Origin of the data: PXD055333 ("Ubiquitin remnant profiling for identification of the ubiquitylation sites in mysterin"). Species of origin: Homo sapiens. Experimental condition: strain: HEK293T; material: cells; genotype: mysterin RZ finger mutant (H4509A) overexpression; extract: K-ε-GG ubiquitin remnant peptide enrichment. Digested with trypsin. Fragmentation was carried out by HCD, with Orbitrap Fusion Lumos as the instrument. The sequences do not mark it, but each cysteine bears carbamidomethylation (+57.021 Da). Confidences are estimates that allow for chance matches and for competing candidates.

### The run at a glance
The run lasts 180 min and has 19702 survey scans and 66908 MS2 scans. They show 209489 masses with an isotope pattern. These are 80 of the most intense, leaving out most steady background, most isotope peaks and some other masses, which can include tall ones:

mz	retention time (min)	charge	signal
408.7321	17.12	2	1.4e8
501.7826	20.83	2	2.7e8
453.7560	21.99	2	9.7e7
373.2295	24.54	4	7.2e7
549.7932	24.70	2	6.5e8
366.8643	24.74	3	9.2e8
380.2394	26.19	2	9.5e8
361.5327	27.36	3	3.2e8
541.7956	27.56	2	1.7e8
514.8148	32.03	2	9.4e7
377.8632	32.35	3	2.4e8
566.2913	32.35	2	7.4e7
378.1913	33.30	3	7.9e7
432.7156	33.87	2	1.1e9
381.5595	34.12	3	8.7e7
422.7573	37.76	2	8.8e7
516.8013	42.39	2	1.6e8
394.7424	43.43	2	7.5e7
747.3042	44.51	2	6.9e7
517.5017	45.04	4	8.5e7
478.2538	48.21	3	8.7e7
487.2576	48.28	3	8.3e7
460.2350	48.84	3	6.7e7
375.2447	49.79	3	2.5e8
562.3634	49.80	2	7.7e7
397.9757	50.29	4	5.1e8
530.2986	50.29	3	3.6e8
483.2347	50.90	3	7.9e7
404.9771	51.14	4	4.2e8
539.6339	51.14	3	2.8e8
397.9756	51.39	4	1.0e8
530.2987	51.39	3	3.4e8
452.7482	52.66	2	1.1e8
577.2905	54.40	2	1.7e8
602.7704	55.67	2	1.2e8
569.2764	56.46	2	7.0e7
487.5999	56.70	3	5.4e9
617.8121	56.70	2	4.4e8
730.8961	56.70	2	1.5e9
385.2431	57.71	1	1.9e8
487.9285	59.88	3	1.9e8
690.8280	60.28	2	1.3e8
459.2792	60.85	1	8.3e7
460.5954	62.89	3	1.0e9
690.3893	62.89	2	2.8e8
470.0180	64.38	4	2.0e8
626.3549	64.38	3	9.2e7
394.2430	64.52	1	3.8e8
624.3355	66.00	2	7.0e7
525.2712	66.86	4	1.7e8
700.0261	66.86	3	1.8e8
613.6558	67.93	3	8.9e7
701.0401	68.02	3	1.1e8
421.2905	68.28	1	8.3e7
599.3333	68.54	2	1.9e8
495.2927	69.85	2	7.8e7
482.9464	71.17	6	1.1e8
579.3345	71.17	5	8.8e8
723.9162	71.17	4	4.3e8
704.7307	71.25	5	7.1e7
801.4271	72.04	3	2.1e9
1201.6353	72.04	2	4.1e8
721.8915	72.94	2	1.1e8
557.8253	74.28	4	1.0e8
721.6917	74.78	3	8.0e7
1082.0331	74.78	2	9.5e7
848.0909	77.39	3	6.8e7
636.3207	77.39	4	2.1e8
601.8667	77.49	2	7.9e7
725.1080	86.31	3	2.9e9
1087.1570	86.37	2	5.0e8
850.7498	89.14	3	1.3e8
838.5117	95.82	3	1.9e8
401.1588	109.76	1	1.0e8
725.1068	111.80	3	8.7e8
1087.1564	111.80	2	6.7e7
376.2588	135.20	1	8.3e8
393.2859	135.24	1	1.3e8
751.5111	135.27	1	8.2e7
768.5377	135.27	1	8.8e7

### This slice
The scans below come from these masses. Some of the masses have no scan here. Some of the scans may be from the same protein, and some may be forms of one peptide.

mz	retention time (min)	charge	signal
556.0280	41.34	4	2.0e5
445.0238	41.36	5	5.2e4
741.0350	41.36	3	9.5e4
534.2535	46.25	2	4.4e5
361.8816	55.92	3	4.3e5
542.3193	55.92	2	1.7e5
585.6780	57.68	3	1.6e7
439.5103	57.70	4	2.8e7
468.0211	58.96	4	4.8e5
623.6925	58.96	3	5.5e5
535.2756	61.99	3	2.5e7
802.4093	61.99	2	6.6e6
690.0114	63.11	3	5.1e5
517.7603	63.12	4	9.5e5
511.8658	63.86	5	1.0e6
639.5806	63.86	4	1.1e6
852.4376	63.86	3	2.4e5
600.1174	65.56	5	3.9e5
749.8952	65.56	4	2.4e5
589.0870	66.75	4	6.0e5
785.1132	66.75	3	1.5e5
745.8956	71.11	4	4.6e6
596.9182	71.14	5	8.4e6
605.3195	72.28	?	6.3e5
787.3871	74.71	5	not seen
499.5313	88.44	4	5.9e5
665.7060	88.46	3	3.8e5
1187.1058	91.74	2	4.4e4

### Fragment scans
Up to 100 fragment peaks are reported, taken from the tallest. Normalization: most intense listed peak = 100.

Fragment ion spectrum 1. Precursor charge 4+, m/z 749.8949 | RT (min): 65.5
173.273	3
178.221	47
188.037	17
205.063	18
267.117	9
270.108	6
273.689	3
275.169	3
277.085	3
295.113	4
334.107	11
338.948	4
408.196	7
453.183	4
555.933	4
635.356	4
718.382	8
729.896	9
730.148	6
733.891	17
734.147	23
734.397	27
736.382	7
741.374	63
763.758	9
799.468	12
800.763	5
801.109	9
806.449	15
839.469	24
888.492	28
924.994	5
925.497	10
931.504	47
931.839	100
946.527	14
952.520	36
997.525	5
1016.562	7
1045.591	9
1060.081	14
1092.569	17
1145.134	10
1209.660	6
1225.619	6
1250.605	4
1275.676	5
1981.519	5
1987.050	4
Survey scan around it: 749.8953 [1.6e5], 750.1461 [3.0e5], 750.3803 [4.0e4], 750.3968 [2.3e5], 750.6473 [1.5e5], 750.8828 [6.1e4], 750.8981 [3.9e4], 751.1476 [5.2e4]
Proposed sequence: GM(+15.99)EFVQGLSKPGRPHQWVFPKDVVK(+114.04)
How sure: 75%
Not ruled out: GM(+15.99)EFVQGLSKPGRPHQWVFPK(+114.04)DVVK (15%)
Ions assigned (top candidate): y6 = 799.468 | y7 = 946.527 | y8 = 1045.591 | y15++ = 952.520 | y15+++ = 635.356 | y16++ = 1016.562 | y17++ = 1060.081 | y19++ = 1145.134 | y19+++ = 763.758 | y20+++ = 806.449 | y21+++ = 839.469 | y22+++ = 888.492 | y23+++ = 931.504 | b2 = 205.063 | b3 = 334.107 | b3-CH4SO = 270.108 | p-CH4SO++++ = 733.891 | p-CH4SO++++ isotope = 734.147 | p-CH4SO++++ 2nd isotope = 734.397 | y23+++ isotope = 931.839

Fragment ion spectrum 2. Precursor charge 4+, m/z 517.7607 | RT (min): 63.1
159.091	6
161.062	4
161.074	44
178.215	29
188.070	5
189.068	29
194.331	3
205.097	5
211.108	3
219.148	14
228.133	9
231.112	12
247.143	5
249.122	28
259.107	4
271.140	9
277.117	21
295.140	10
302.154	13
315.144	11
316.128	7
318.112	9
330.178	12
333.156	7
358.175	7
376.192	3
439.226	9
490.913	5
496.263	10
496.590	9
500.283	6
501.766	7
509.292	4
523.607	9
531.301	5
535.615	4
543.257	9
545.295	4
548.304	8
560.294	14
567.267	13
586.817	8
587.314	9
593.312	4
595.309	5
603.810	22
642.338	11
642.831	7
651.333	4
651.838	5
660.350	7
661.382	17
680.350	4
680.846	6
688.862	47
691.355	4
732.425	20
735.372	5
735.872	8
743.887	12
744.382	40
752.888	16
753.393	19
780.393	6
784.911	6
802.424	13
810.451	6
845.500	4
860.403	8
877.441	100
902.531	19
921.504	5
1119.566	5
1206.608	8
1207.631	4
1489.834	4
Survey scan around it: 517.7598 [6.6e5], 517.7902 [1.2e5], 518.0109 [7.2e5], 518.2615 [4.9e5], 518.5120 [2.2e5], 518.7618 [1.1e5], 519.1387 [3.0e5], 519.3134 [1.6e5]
Proposed sequence: GMEFVQGLSK(+114.04)PGRPHQW
How sure: 99%
Not ruled out: none close
Ions assigned: y1 = 205.097 | y2 = 333.156 | y4 = 567.267 | y6 = 780.393 | y7 = 877.441 | y7++ = 439.226 | y8++ = 560.294 | y9 = 1206.608 | y9++ = 603.810 | y10++ = 660.350 | y11++ = 688.862 | y12++ = 752.888 | y13++ = 802.424 | b2 = 189.068 | b3 = 318.112 | y2-H2O = 315.144 | y2-NH3 = 316.128 | y10-NH3++ = 651.838 | y11-NH3++ = 680.350 | y12-H2O++ = 743.887 | y12-NH3++ = 744.382 | a2 = 161.074 | internal FV-CO = 219.148 | internal VQ = 228.133 | internal FV = 247.143 | internal EF-CO = 249.122 | internal EF-H2O = 259.107 | internal EF = 277.117 | internal SK(+114.04) = 330.178 | internal GLSK(+114.04) = 500.283 | internal PGRPH = 545.295 | W immonium = 159.091 | y11-NH3++ isotope = 680.846 | y12++ isotope = 753.393

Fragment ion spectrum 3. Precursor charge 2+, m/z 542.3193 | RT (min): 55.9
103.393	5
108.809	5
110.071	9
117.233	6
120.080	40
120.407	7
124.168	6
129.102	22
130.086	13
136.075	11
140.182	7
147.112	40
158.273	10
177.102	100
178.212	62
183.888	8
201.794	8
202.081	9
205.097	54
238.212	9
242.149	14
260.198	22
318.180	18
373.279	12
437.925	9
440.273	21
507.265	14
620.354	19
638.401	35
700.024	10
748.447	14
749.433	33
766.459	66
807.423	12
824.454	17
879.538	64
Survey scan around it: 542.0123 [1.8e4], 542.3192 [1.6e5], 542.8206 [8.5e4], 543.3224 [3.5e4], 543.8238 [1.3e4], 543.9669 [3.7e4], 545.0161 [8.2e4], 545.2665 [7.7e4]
Proposed sequence: GFLQQHILK
How sure: 99%
Not ruled out: none close
Ions assigned: y1 = 147.112 | y2 = 260.198 | y3 = 373.279 | y5 = 638.401 | y6 = 766.459 | y7 = 879.538 | y7++ = 440.273 | b2 = 205.097 | b3 = 318.180 | b7 = 824.454 | y1-H2O = 129.102 | y1-NH3 = 130.086 | y6-NH3 = 749.433 | b7-NH3 = 807.423 | a2 = 177.102 | internal LQ = 242.149 | internal LQQH = 507.265 | H immonium = 110.071 | F immonium = 120.080

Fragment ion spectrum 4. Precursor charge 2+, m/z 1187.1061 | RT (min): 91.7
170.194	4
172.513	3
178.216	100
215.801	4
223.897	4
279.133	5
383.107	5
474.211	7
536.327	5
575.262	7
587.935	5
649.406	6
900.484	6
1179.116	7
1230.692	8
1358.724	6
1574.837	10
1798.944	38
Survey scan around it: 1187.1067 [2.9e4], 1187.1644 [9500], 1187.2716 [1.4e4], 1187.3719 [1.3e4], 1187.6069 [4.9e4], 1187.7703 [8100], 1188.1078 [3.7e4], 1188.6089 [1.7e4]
Proposed sequence: ACK(+114.04)TPQSQQSAYFLLTLFR
How sure: 90%
Not ruled out: none close
Ions assigned: y4 = 536.327 | y5 = 649.406 | y10 = 1230.692 | y11 = 1358.724 | y15 = 1798.944 | b3 = 474.211 | b4 = 575.262

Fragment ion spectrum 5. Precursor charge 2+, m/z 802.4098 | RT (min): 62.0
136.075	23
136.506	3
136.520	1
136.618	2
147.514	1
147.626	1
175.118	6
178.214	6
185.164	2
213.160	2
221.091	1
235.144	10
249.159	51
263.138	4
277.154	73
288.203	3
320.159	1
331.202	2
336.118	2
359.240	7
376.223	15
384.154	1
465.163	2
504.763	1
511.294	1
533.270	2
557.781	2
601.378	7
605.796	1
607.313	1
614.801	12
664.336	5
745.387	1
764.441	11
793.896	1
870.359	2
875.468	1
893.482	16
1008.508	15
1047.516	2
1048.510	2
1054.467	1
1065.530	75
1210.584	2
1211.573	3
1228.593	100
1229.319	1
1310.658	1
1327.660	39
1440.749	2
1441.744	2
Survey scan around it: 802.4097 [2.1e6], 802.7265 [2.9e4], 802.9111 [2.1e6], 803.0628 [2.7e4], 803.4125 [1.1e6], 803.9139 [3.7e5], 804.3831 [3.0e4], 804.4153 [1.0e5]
Proposed sequence: YLVYGDEYK(+114.04)ALR
How sure: 99%
Not ruled out: none close
Ions assigned: y1 = 175.118 | y2 = 288.203 | y3 = 359.240 | y4 = 601.378 | y5 = 764.441 | y6 = 893.482 | y7 = 1008.508 | y7++ = 504.763 | y8 = 1065.530 | y8++ = 533.270 | y9 = 1228.593 | y9++ = 614.801 | y10 = 1327.660 | y10++ = 664.336 | y11 = 1440.749 | b2 = 277.154 | b3 = 376.223 | y6-H2O = 875.468 | y8-H2O = 1047.516 | y8-NH3 = 1048.510 | y9-H2O = 1210.584 | y9-NH3 = 1211.573 | y9-H2O++ = 605.796 | a2 = 249.159 | p-NH3++ = 793.896 | internal LV-CO = 185.164 | internal LV = 213.160 | internal YG = 221.091 | internal VY-CO = 235.144 | internal VY = 263.138 | internal VYG = 320.159 | internal YGD = 336.118 | internal YGDE = 465.163 | Y immonium = 136.075 | y11 isotope = 1441.744

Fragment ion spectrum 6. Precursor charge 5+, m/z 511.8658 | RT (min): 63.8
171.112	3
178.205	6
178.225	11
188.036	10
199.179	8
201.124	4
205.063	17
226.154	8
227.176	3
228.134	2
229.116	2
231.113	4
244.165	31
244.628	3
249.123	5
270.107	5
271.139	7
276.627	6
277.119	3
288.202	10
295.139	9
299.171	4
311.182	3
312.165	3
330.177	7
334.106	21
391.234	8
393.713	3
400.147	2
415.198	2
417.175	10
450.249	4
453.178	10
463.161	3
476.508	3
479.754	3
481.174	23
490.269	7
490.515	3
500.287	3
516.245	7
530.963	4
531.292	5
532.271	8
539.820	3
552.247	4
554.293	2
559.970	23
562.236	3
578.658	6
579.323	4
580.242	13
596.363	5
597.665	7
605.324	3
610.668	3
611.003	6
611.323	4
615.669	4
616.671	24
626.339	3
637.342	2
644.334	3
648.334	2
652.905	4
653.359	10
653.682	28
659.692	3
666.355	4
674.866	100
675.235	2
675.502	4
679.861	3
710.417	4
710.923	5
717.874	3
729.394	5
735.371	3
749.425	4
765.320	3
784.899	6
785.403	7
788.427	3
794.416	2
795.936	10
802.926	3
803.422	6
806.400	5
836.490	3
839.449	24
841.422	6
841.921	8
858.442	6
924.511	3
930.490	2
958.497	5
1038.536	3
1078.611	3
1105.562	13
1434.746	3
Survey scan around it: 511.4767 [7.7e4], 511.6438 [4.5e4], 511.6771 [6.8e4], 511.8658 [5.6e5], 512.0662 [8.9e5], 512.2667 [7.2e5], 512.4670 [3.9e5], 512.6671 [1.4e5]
Proposed sequence: GM(+15.99)EFVQGLSK(+114.04)PGRPHQWVFPK
How sure: 99%
Not ruled out: none close
Ions assigned: y2 = 244.165 | y3 = 391.234 | y10++ = 626.339 | y11++ = 674.866 | y11+++ = 450.249 | y12++ = 795.936 | y12+++ = 530.963 | y13++ = 839.449 | y13+++ = 559.970 | y14+++ = 597.665 | y15++ = 924.511 | y15+++ = 616.671 | b2 = 205.063 | b3 = 334.106 | b4 = 481.174 | b5 = 580.242 | b7 = 765.320 | y2-H2O = 226.154 | y5-NH3++ = 330.177 | y11-NH3++ = 666.355 | b3-CH4SO = 270.107 | b4-CH4SO = 417.175 | b4-H2O = 463.161 | b5-CH4SO = 516.245 | b5-H2O = 562.236 | a4 = 453.178 | a5 = 552.247 | internal GL = 171.112 | internal LS = 201.124 | internal VQ = 228.134 | internal EF-CO = 249.123 | internal EF = 277.119 | internal QGL = 299.171 | internal PGR = 311.182 | y12+++ isotope = 531.292

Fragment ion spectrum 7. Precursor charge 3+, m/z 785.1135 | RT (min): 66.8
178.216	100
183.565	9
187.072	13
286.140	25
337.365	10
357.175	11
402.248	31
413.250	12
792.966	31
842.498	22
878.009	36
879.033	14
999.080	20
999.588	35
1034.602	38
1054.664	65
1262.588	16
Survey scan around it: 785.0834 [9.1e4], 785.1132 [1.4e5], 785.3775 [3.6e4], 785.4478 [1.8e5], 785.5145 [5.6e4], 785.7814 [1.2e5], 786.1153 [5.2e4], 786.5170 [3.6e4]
Proposed sequence: DAVAK(+114.04)AVLECKPLGIK(+114.04)TALK
How sure: 30%
Not ruled out: DAVAK(+114.04)AVLECKPLGIKTALK(+114.04) (5%)
Ions assigned (top candidate): y9 = 1054.664 | y13++ = 792.966 | y14++ = 842.498 | y15++ = 878.009 | y16++ = 999.080 | y17++ = 1034.602 | b2 = 187.072 | b3 = 286.140 | b4 = 357.175 | internal VAK(+114.04) = 413.250 | y16++ isotope = 999.588

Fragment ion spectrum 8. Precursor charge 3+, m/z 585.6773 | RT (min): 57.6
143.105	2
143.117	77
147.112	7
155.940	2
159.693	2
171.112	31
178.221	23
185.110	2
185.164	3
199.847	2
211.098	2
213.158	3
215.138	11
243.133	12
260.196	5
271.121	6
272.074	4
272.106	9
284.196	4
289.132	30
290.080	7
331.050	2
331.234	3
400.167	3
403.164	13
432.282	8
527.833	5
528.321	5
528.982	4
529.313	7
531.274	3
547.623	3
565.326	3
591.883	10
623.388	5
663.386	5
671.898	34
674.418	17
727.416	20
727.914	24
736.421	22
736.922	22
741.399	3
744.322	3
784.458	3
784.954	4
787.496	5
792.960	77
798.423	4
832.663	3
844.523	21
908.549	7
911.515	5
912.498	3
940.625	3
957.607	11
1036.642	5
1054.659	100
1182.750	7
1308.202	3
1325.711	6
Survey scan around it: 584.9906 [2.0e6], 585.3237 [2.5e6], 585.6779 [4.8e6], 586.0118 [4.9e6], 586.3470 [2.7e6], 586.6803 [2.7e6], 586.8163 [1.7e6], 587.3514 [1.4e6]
Proposed sequence: AVLECKPLGIK(+114.04)TALK
How sure: 99%
Not ruled out: none close
Ions assigned: y1 = 147.112 | y2 = 260.196 | y3 = 331.234 | y4 = 432.282 | y5 = 674.418 | y6 = 787.496 | y7 = 844.523 | y8 = 957.607 | y9 = 1054.659 | y9++ = 527.833 | y10 = 1182.750 | y10++ = 591.883 | y11++ = 671.898 | y12++ = 736.421 | y13++ = 792.960 | b2 = 171.112 | b3 = 284.196 | b7 = 798.423 | y9-H2O = 1036.642 | y11-NH3++ = 663.386 | y12-H2O++ = 727.416 | a2 = 143.117 | internal VL-CO = 185.164 | internal VL = 213.158 | internal LE-CO = 215.138 | internal LE = 243.133 | internal CK = 289.132 | internal EC = 290.080 | internal LEC = 403.164 | internal PLGIK(+114.04) = 623.388 | y12-H2O++ isotope = 727.914 | y12++ isotope = 736.922

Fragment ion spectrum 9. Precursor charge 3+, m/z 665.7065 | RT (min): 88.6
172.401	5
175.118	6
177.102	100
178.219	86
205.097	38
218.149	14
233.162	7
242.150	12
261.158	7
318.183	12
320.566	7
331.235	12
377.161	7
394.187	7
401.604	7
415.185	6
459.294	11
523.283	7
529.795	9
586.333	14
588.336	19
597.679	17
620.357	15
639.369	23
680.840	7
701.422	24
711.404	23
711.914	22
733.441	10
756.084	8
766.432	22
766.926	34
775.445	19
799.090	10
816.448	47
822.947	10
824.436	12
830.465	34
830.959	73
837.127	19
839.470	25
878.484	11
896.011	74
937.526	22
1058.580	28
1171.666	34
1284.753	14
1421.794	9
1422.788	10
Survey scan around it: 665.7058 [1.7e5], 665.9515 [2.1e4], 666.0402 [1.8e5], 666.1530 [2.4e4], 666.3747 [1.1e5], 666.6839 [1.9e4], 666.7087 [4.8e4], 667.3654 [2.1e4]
Compared with scan 3, the neutral mass is about 911.47 Da heavier. Shared peaks include scan 3's b2, b3 and b7. Moved by the same mass, divided by the ion's charge: scan 3's y1 to 1058.580 (y8 here), y2 to 1171.666 (y9 here), y3 to 1284.753 (y10 here), y7++ to 896.011 (y14++ here).
Proposed sequence: GFLQQHILK(+114.04)DLEQLAK
How sure: 99%
Not ruled out: none close
Ions assigned: y2 = 218.149 | y3 = 331.235 | y4 = 459.294 | y5 = 588.336 | y6 = 701.422 | y7 = 816.448 | y8 = 1058.580 | y8++ = 529.795 | y9 = 1171.666 | y9++ = 586.333 | y10 = 1284.753 | y11 = 1421.794 | y11++ = 711.404 | y12++ = 775.445 | y13++ = 839.470 | y14++ = 896.011 | y14+++ = 597.679 | b2 = 205.097 | b3 = 318.183 | b7 = 824.436 | b8 = 937.526 | y12-H2O++ = 766.432 | y12-NH3++ = 766.926 | y13-H2O++ = 830.465 | y13-NH3++ = 830.959 | a2 = 177.102 | internal LQ = 242.150 | internal FL = 261.158 | internal QQH = 394.187 | y11 isotope = 1422.788

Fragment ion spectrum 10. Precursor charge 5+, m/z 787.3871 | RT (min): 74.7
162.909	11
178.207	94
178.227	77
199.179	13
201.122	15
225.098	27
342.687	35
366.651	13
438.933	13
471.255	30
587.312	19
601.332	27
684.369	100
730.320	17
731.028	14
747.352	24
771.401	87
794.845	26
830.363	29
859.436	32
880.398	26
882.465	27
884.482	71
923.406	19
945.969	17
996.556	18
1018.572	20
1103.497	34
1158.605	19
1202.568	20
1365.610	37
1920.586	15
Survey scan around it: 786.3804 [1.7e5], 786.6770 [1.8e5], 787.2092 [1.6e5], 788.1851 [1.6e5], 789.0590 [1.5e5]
Proposed sequence: SHNASLHPTPEQCEAVSK(+114.04)FIGECK(+114.04)ILSPPDISR
How sure: 35%
Not ruled out: none close
Ions assigned: y5 = 587.312 | y6 = 684.369 | y6++ = 342.687 | y7 = 771.401 | y8 = 884.482 | b2 = 225.098 | b7 = 747.352 | b13++ = 730.320 | b14++ = 794.845 | b15++ = 830.363 | b17++ = 923.406 | internal SL = 201.122

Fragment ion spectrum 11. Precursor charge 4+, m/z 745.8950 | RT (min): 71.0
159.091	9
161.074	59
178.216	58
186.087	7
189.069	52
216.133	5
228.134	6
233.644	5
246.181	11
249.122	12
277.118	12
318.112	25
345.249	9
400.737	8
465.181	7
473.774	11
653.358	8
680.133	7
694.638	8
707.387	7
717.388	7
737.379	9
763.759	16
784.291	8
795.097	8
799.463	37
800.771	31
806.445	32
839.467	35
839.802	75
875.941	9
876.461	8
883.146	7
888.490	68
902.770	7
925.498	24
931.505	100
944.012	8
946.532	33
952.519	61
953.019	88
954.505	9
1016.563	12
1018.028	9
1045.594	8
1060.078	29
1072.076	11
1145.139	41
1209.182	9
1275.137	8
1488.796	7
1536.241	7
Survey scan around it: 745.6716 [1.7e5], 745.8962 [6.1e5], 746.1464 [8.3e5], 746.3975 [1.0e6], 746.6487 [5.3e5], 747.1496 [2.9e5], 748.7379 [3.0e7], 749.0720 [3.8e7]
Compared with scan 2, the neutral mass is about 912.54 Da heavier. Shared peaks include that scan's b2 and b3. Shifted by that mass, divided by the ion's charge: scan 2's y8++ to 1016.563 (y16++ here), y9++ to 1060.078 (y17++ here), y11++ to 1145.139 (y19++ here).
Proposed sequence: GMEFVQGLSKPGRPHQWVFPK(+114.04)DVVK
How sure: 95%
Not ruled out: none close
Ions assigned: y2 = 246.181 | y3 = 345.249 | y6 = 799.463 | y7 = 946.532 | y7++ = 473.774 | y8 = 1045.594 | y15++ = 952.519 | y16++ = 1016.563 | y17++ = 1060.078 | y19++ = 1145.139 | y19+++ = 763.759 | y20+++ = 806.445 | y21+++ = 839.467 | y22+++ = 888.490 | y23+++ = 931.505 | b2 = 189.069 | b3 = 318.112 | b4 = 465.181 | b18++ = 1018.028 | y15-NH3++ = 944.012 | a2 = 161.074 | internal QG = 186.087 | internal SK = 216.133 | internal VQ = 228.134 | internal EF-CO = 249.122 | internal EF = 277.118 | internal PK(+114.04)DVV = 653.358 | W immonium = 159.091 | y21+++ isotope = 839.802 | y15++ isotope = 953.019

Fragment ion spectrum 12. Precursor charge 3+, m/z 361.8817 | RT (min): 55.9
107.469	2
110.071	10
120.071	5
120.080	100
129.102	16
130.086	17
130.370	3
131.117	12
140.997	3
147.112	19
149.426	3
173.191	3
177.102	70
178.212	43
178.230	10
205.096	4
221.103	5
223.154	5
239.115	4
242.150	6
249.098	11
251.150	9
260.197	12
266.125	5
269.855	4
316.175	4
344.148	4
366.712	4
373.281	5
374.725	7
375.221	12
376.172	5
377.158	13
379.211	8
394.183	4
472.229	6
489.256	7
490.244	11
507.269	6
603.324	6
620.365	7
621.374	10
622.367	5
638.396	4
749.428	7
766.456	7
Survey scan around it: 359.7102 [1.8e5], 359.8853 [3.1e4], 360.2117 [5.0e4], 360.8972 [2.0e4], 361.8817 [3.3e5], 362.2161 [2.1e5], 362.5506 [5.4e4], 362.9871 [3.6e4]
Same neutral mass as scan 3, in a different charge state and at about the same time. The peaks in common include that scan's b2, y1, y2, y3, y5 and y6.
Proposed sequence: GFLQQHILK
How sure: 99%
Not ruled out: none close
Ions assigned: y1 = 147.112 | y2 = 260.197 | y3 = 373.281 | y5 = 638.396 | y6 = 766.456 | b2 = 205.096 | y1-H2O = 129.102 | y1-NH3 = 130.086 | y5-NH3 = 621.374 | y6-NH3 = 749.428 | y6-NH3++ = 375.221 | a2 = 177.102 | internal HI-CO = 223.154 | internal LQ = 242.150 | internal HI = 251.150 | internal QH = 266.125 | internal QHI = 379.211 | internal QQH = 394.183 | internal LQQH = 507.269 | H immonium = 110.071 | F immonium = 120.080

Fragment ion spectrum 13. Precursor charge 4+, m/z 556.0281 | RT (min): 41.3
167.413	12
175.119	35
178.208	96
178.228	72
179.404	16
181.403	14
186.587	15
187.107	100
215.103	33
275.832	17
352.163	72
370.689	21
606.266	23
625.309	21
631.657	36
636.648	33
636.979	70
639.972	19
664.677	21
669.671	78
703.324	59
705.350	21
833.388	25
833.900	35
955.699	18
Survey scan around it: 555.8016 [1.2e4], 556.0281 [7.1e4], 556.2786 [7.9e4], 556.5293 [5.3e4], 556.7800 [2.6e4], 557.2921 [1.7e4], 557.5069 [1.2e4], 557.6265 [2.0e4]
Proposed sequence: DVVK(+114.04)QQGLRQDHPGQMDR
How sure: 90%
Not ruled out: none close
Ions assigned: y1 = 175.119 | y5 = 606.266 | y6 = 703.324 | y6++ = 352.163 | y15+++ = 636.648 | y16+++ = 669.671 | b2 = 215.103 | a2 = 187.107 | y15+++ isotope = 636.979

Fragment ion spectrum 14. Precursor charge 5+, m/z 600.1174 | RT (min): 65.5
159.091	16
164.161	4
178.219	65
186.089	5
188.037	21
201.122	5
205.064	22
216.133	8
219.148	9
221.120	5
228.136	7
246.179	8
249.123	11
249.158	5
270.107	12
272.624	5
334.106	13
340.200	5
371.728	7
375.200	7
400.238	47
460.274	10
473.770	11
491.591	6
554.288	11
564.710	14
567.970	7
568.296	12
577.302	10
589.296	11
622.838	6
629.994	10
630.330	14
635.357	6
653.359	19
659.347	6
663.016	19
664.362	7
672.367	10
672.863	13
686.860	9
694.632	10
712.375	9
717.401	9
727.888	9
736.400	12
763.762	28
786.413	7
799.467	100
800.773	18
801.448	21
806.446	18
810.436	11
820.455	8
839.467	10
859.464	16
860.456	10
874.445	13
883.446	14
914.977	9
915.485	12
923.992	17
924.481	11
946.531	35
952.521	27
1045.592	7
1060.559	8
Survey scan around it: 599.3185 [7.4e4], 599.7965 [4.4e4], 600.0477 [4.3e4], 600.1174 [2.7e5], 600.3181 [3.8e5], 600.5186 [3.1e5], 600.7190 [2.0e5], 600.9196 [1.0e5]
Compared with scan 11, the neutral mass is about 16.00 Da heavier. Recurring here: that scan's y6, y7, y7++, y8, y15++, y19+++, y20+++ and y21+++. Moved by the same mass: that scan's b2 to 205.064, b3 to 334.106.
Proposed sequence: GM(+15.99)EFVQGLSKPGRPHQWVFPK(+114.04)DVVK
How sure: 95%
Not ruled out: GM(+15.99)EFVQGLSKPGRPHQWVFPKDVVK(+114.04) (5%)
Ions assigned (top candidate): y2 = 246.179 | y4 = 460.274 | y6 = 799.467 | y6++ = 400.238 | y7 = 946.531 | y7++ = 473.770 | y8 = 1045.592 | y15++ = 952.521 | y15+++ = 635.357 | y19+++ = 763.762 | y20+++ = 806.446 | y21+++ = 839.467 | b2 = 205.064 | b3 = 334.106 | b16++ = 883.446 | b16+++ = 589.296 | b3-CH4SO = 270.107 | b16-H2O++ = 874.445 | internal LS = 201.122 | internal SK = 216.133 | internal VQ = 228.136 | internal PK(+114.04) = 340.200 | internal FVQ = 375.200 | internal PK(+114.04)DVV = 653.359 | W immonium = 159.091

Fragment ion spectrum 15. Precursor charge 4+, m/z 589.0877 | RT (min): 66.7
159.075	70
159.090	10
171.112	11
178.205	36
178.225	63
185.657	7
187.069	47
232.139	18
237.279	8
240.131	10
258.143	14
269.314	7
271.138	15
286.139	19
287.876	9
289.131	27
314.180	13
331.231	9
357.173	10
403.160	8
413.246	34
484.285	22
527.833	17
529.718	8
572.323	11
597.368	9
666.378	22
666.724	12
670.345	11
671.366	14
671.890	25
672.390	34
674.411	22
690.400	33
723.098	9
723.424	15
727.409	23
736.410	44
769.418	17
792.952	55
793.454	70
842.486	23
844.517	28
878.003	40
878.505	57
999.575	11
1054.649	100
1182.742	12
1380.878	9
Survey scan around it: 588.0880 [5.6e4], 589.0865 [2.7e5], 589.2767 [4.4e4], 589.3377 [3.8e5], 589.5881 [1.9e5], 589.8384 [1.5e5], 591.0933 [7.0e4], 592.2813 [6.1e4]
Compared with scan 8, the neutral mass is about 598.31 Da heavier. Shared peaks include that scan's y5, y7, y9, y9++, y10, y11++, y12++ and y13++. Moved by the same mass: scan 8's b2 to 769.418 (b7 here).
Proposed sequence: DAVAK(+114.04)AVLECKPLGIK(+114.04)TALK
How sure: 85%
Not ruled out: none close
Ions assigned: y3 = 331.231 | y5 = 674.411 | y7 = 844.517 | y9 = 1054.649 | y9++ = 527.833 | y10 = 1182.742 | y11++ = 671.890 | y12++ = 736.410 | y13++ = 792.952 | y14++ = 842.486 | y15++ = 878.003 | y16+++ = 666.378 | b2 = 187.069 | b3 = 286.139 | b4 = 357.173 | b6 = 670.345 | b7 = 769.418 | y12-H2O++ = 727.409 | a2 = 159.075 | a3 = 258.143 | internal AV = 171.112 | internal CK = 289.131 | internal AK(+114.04) = 314.180 | internal LEC = 403.160 | internal VAK(+114.04) = 413.246 | internal AVAK(+114.04) = 484.285 | y11++ isotope = 672.390 | y13++ isotope = 793.454 | y15++ isotope = 878.505

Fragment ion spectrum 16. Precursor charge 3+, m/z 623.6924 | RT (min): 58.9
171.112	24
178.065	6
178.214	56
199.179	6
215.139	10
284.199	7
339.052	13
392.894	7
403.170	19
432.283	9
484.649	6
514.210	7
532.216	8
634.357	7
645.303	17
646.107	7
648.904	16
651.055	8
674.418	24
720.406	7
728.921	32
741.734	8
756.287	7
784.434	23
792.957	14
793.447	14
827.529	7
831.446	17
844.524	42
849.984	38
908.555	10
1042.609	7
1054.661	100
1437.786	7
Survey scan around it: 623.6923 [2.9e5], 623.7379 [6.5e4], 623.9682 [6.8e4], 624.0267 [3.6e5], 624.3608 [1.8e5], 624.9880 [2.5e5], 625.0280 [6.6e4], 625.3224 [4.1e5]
Against scan 8, this peptide measures about 114.05 Da heavier. The peaks in common include scan 8's b2, b3, y4, y5, y7 and y9. Moved by the same mass, divided by the ion's charge: that scan's y10++ to 648.904, y11++ to 728.921, y12++ to 793.447, y13++ to 849.984.
Proposed sequence: AVLECK(+114.04)PLGIK(+114.04)TALK
How sure: 85%
Not ruled out: none close
Ions assigned: y4 = 432.283 | y5 = 674.418 | y7 = 844.524 | y9 = 1054.661 | y10++ = 648.904 | y11++ = 728.921 | y12++ = 793.447 | y13++ = 849.984 | b2 = 171.112 | b3 = 284.199 | b11 = 1437.786 | y11-NH3++ = 720.406 | y12-H2O++ = 784.434 | internal ECK(+114.04)-H2O = 514.210 | internal ECK(+114.04) = 532.216 | internal LECK(+114.04) = 645.303

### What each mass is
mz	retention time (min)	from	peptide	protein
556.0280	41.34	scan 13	DVVK(+114.04)QQGLRQDHPGQMDR	RNF213
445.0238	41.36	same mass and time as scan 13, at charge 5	DVVK(+114.04)QQGLRQDHPGQMDR	RNF213
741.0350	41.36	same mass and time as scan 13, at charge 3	DVVK(+114.04)QQGLRQDHPGQMDR	RNF213
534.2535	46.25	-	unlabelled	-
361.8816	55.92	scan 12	GFLQQHILK	RNF213
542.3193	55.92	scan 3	GFLQQHILK	RNF213
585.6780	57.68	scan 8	AVLECKPLGIK(+114.04)TALK	RNF213
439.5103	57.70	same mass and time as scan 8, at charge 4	AVLECKPLGIK(+114.04)TALK	RNF213
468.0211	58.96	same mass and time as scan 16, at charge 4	AVLECK(+114.04)PLGIK(+114.04)TALK	RNF213
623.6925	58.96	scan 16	AVLECK(+114.04)PLGIK(+114.04)TALK	RNF213
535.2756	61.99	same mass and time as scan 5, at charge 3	YLVYGDEYK(+114.04)ALR	RNF213
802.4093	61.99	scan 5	YLVYGDEYK(+114.04)ALR	RNF213
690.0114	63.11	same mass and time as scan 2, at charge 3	GMEFVQGLSK(+114.04)PGRPHQW	RNF213
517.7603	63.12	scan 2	GMEFVQGLSK(+114.04)PGRPHQW	RNF213
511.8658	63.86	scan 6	GM(+15.99)EFVQGLSK(+114.04)PGRPHQWVFPK	RNF213
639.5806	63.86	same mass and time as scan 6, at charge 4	GM(+15.99)EFVQGLSK(+114.04)PGRPHQWVFPK	RNF213
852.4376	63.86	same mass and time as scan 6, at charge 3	GM(+15.99)EFVQGLSK(+114.04)PGRPHQWVFPK	RNF213
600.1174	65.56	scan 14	GM(+15.99)EFVQGLSKPGRPHQWVFPK(+114.04)DVVK (site uncertain)	RNF213
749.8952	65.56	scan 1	GM(+15.99)EFVQGLSKPGRPHQWVFPKDVVK(+114.04) (site uncertain)	RNF213
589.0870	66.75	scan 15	DAVAK(+114.04)AVLECKPLGIK(+114.04)TALK	RNF213
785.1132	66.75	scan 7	DAVAK(+114.04)AVLECKPLGIK(+114.04)TALK (only a guess)	RNF213, if the peptide is right
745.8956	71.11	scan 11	GMEFVQGLSKPGRPHQWVFPK(+114.04)DVVK	RNF213
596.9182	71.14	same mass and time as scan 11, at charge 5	GMEFVQGLSKPGRPHQWVFPK(+114.04)DVVK	RNF213
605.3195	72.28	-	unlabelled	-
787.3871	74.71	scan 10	SHNASLHPTPEQCEAVSK(+114.04)FIGECK(+114.04)ILSPPDISR (only a guess)	RNF213, if the peptide is right
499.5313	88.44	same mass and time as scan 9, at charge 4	GFLQQHILK(+114.04)DLEQLAK	RNF213
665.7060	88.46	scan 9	GFLQQHILK(+114.04)DLEQLAK	RNF213
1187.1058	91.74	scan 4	ACK(+114.04)TPQSQQSAYFLLTLFR	RNF213

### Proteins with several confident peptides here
- Scans 1, 2, 3, 4, 5, 6, 8, 9, 11, 12, 13, 14, 15 and 16: 10 peptides of E3 ubiquitin-protein ligase RNF213 (RNF213, Q63HN8). These scans cover residues 4288-4377 and 4614-4629 of its 5207 residues. Scans 7 and 10 may belong here too.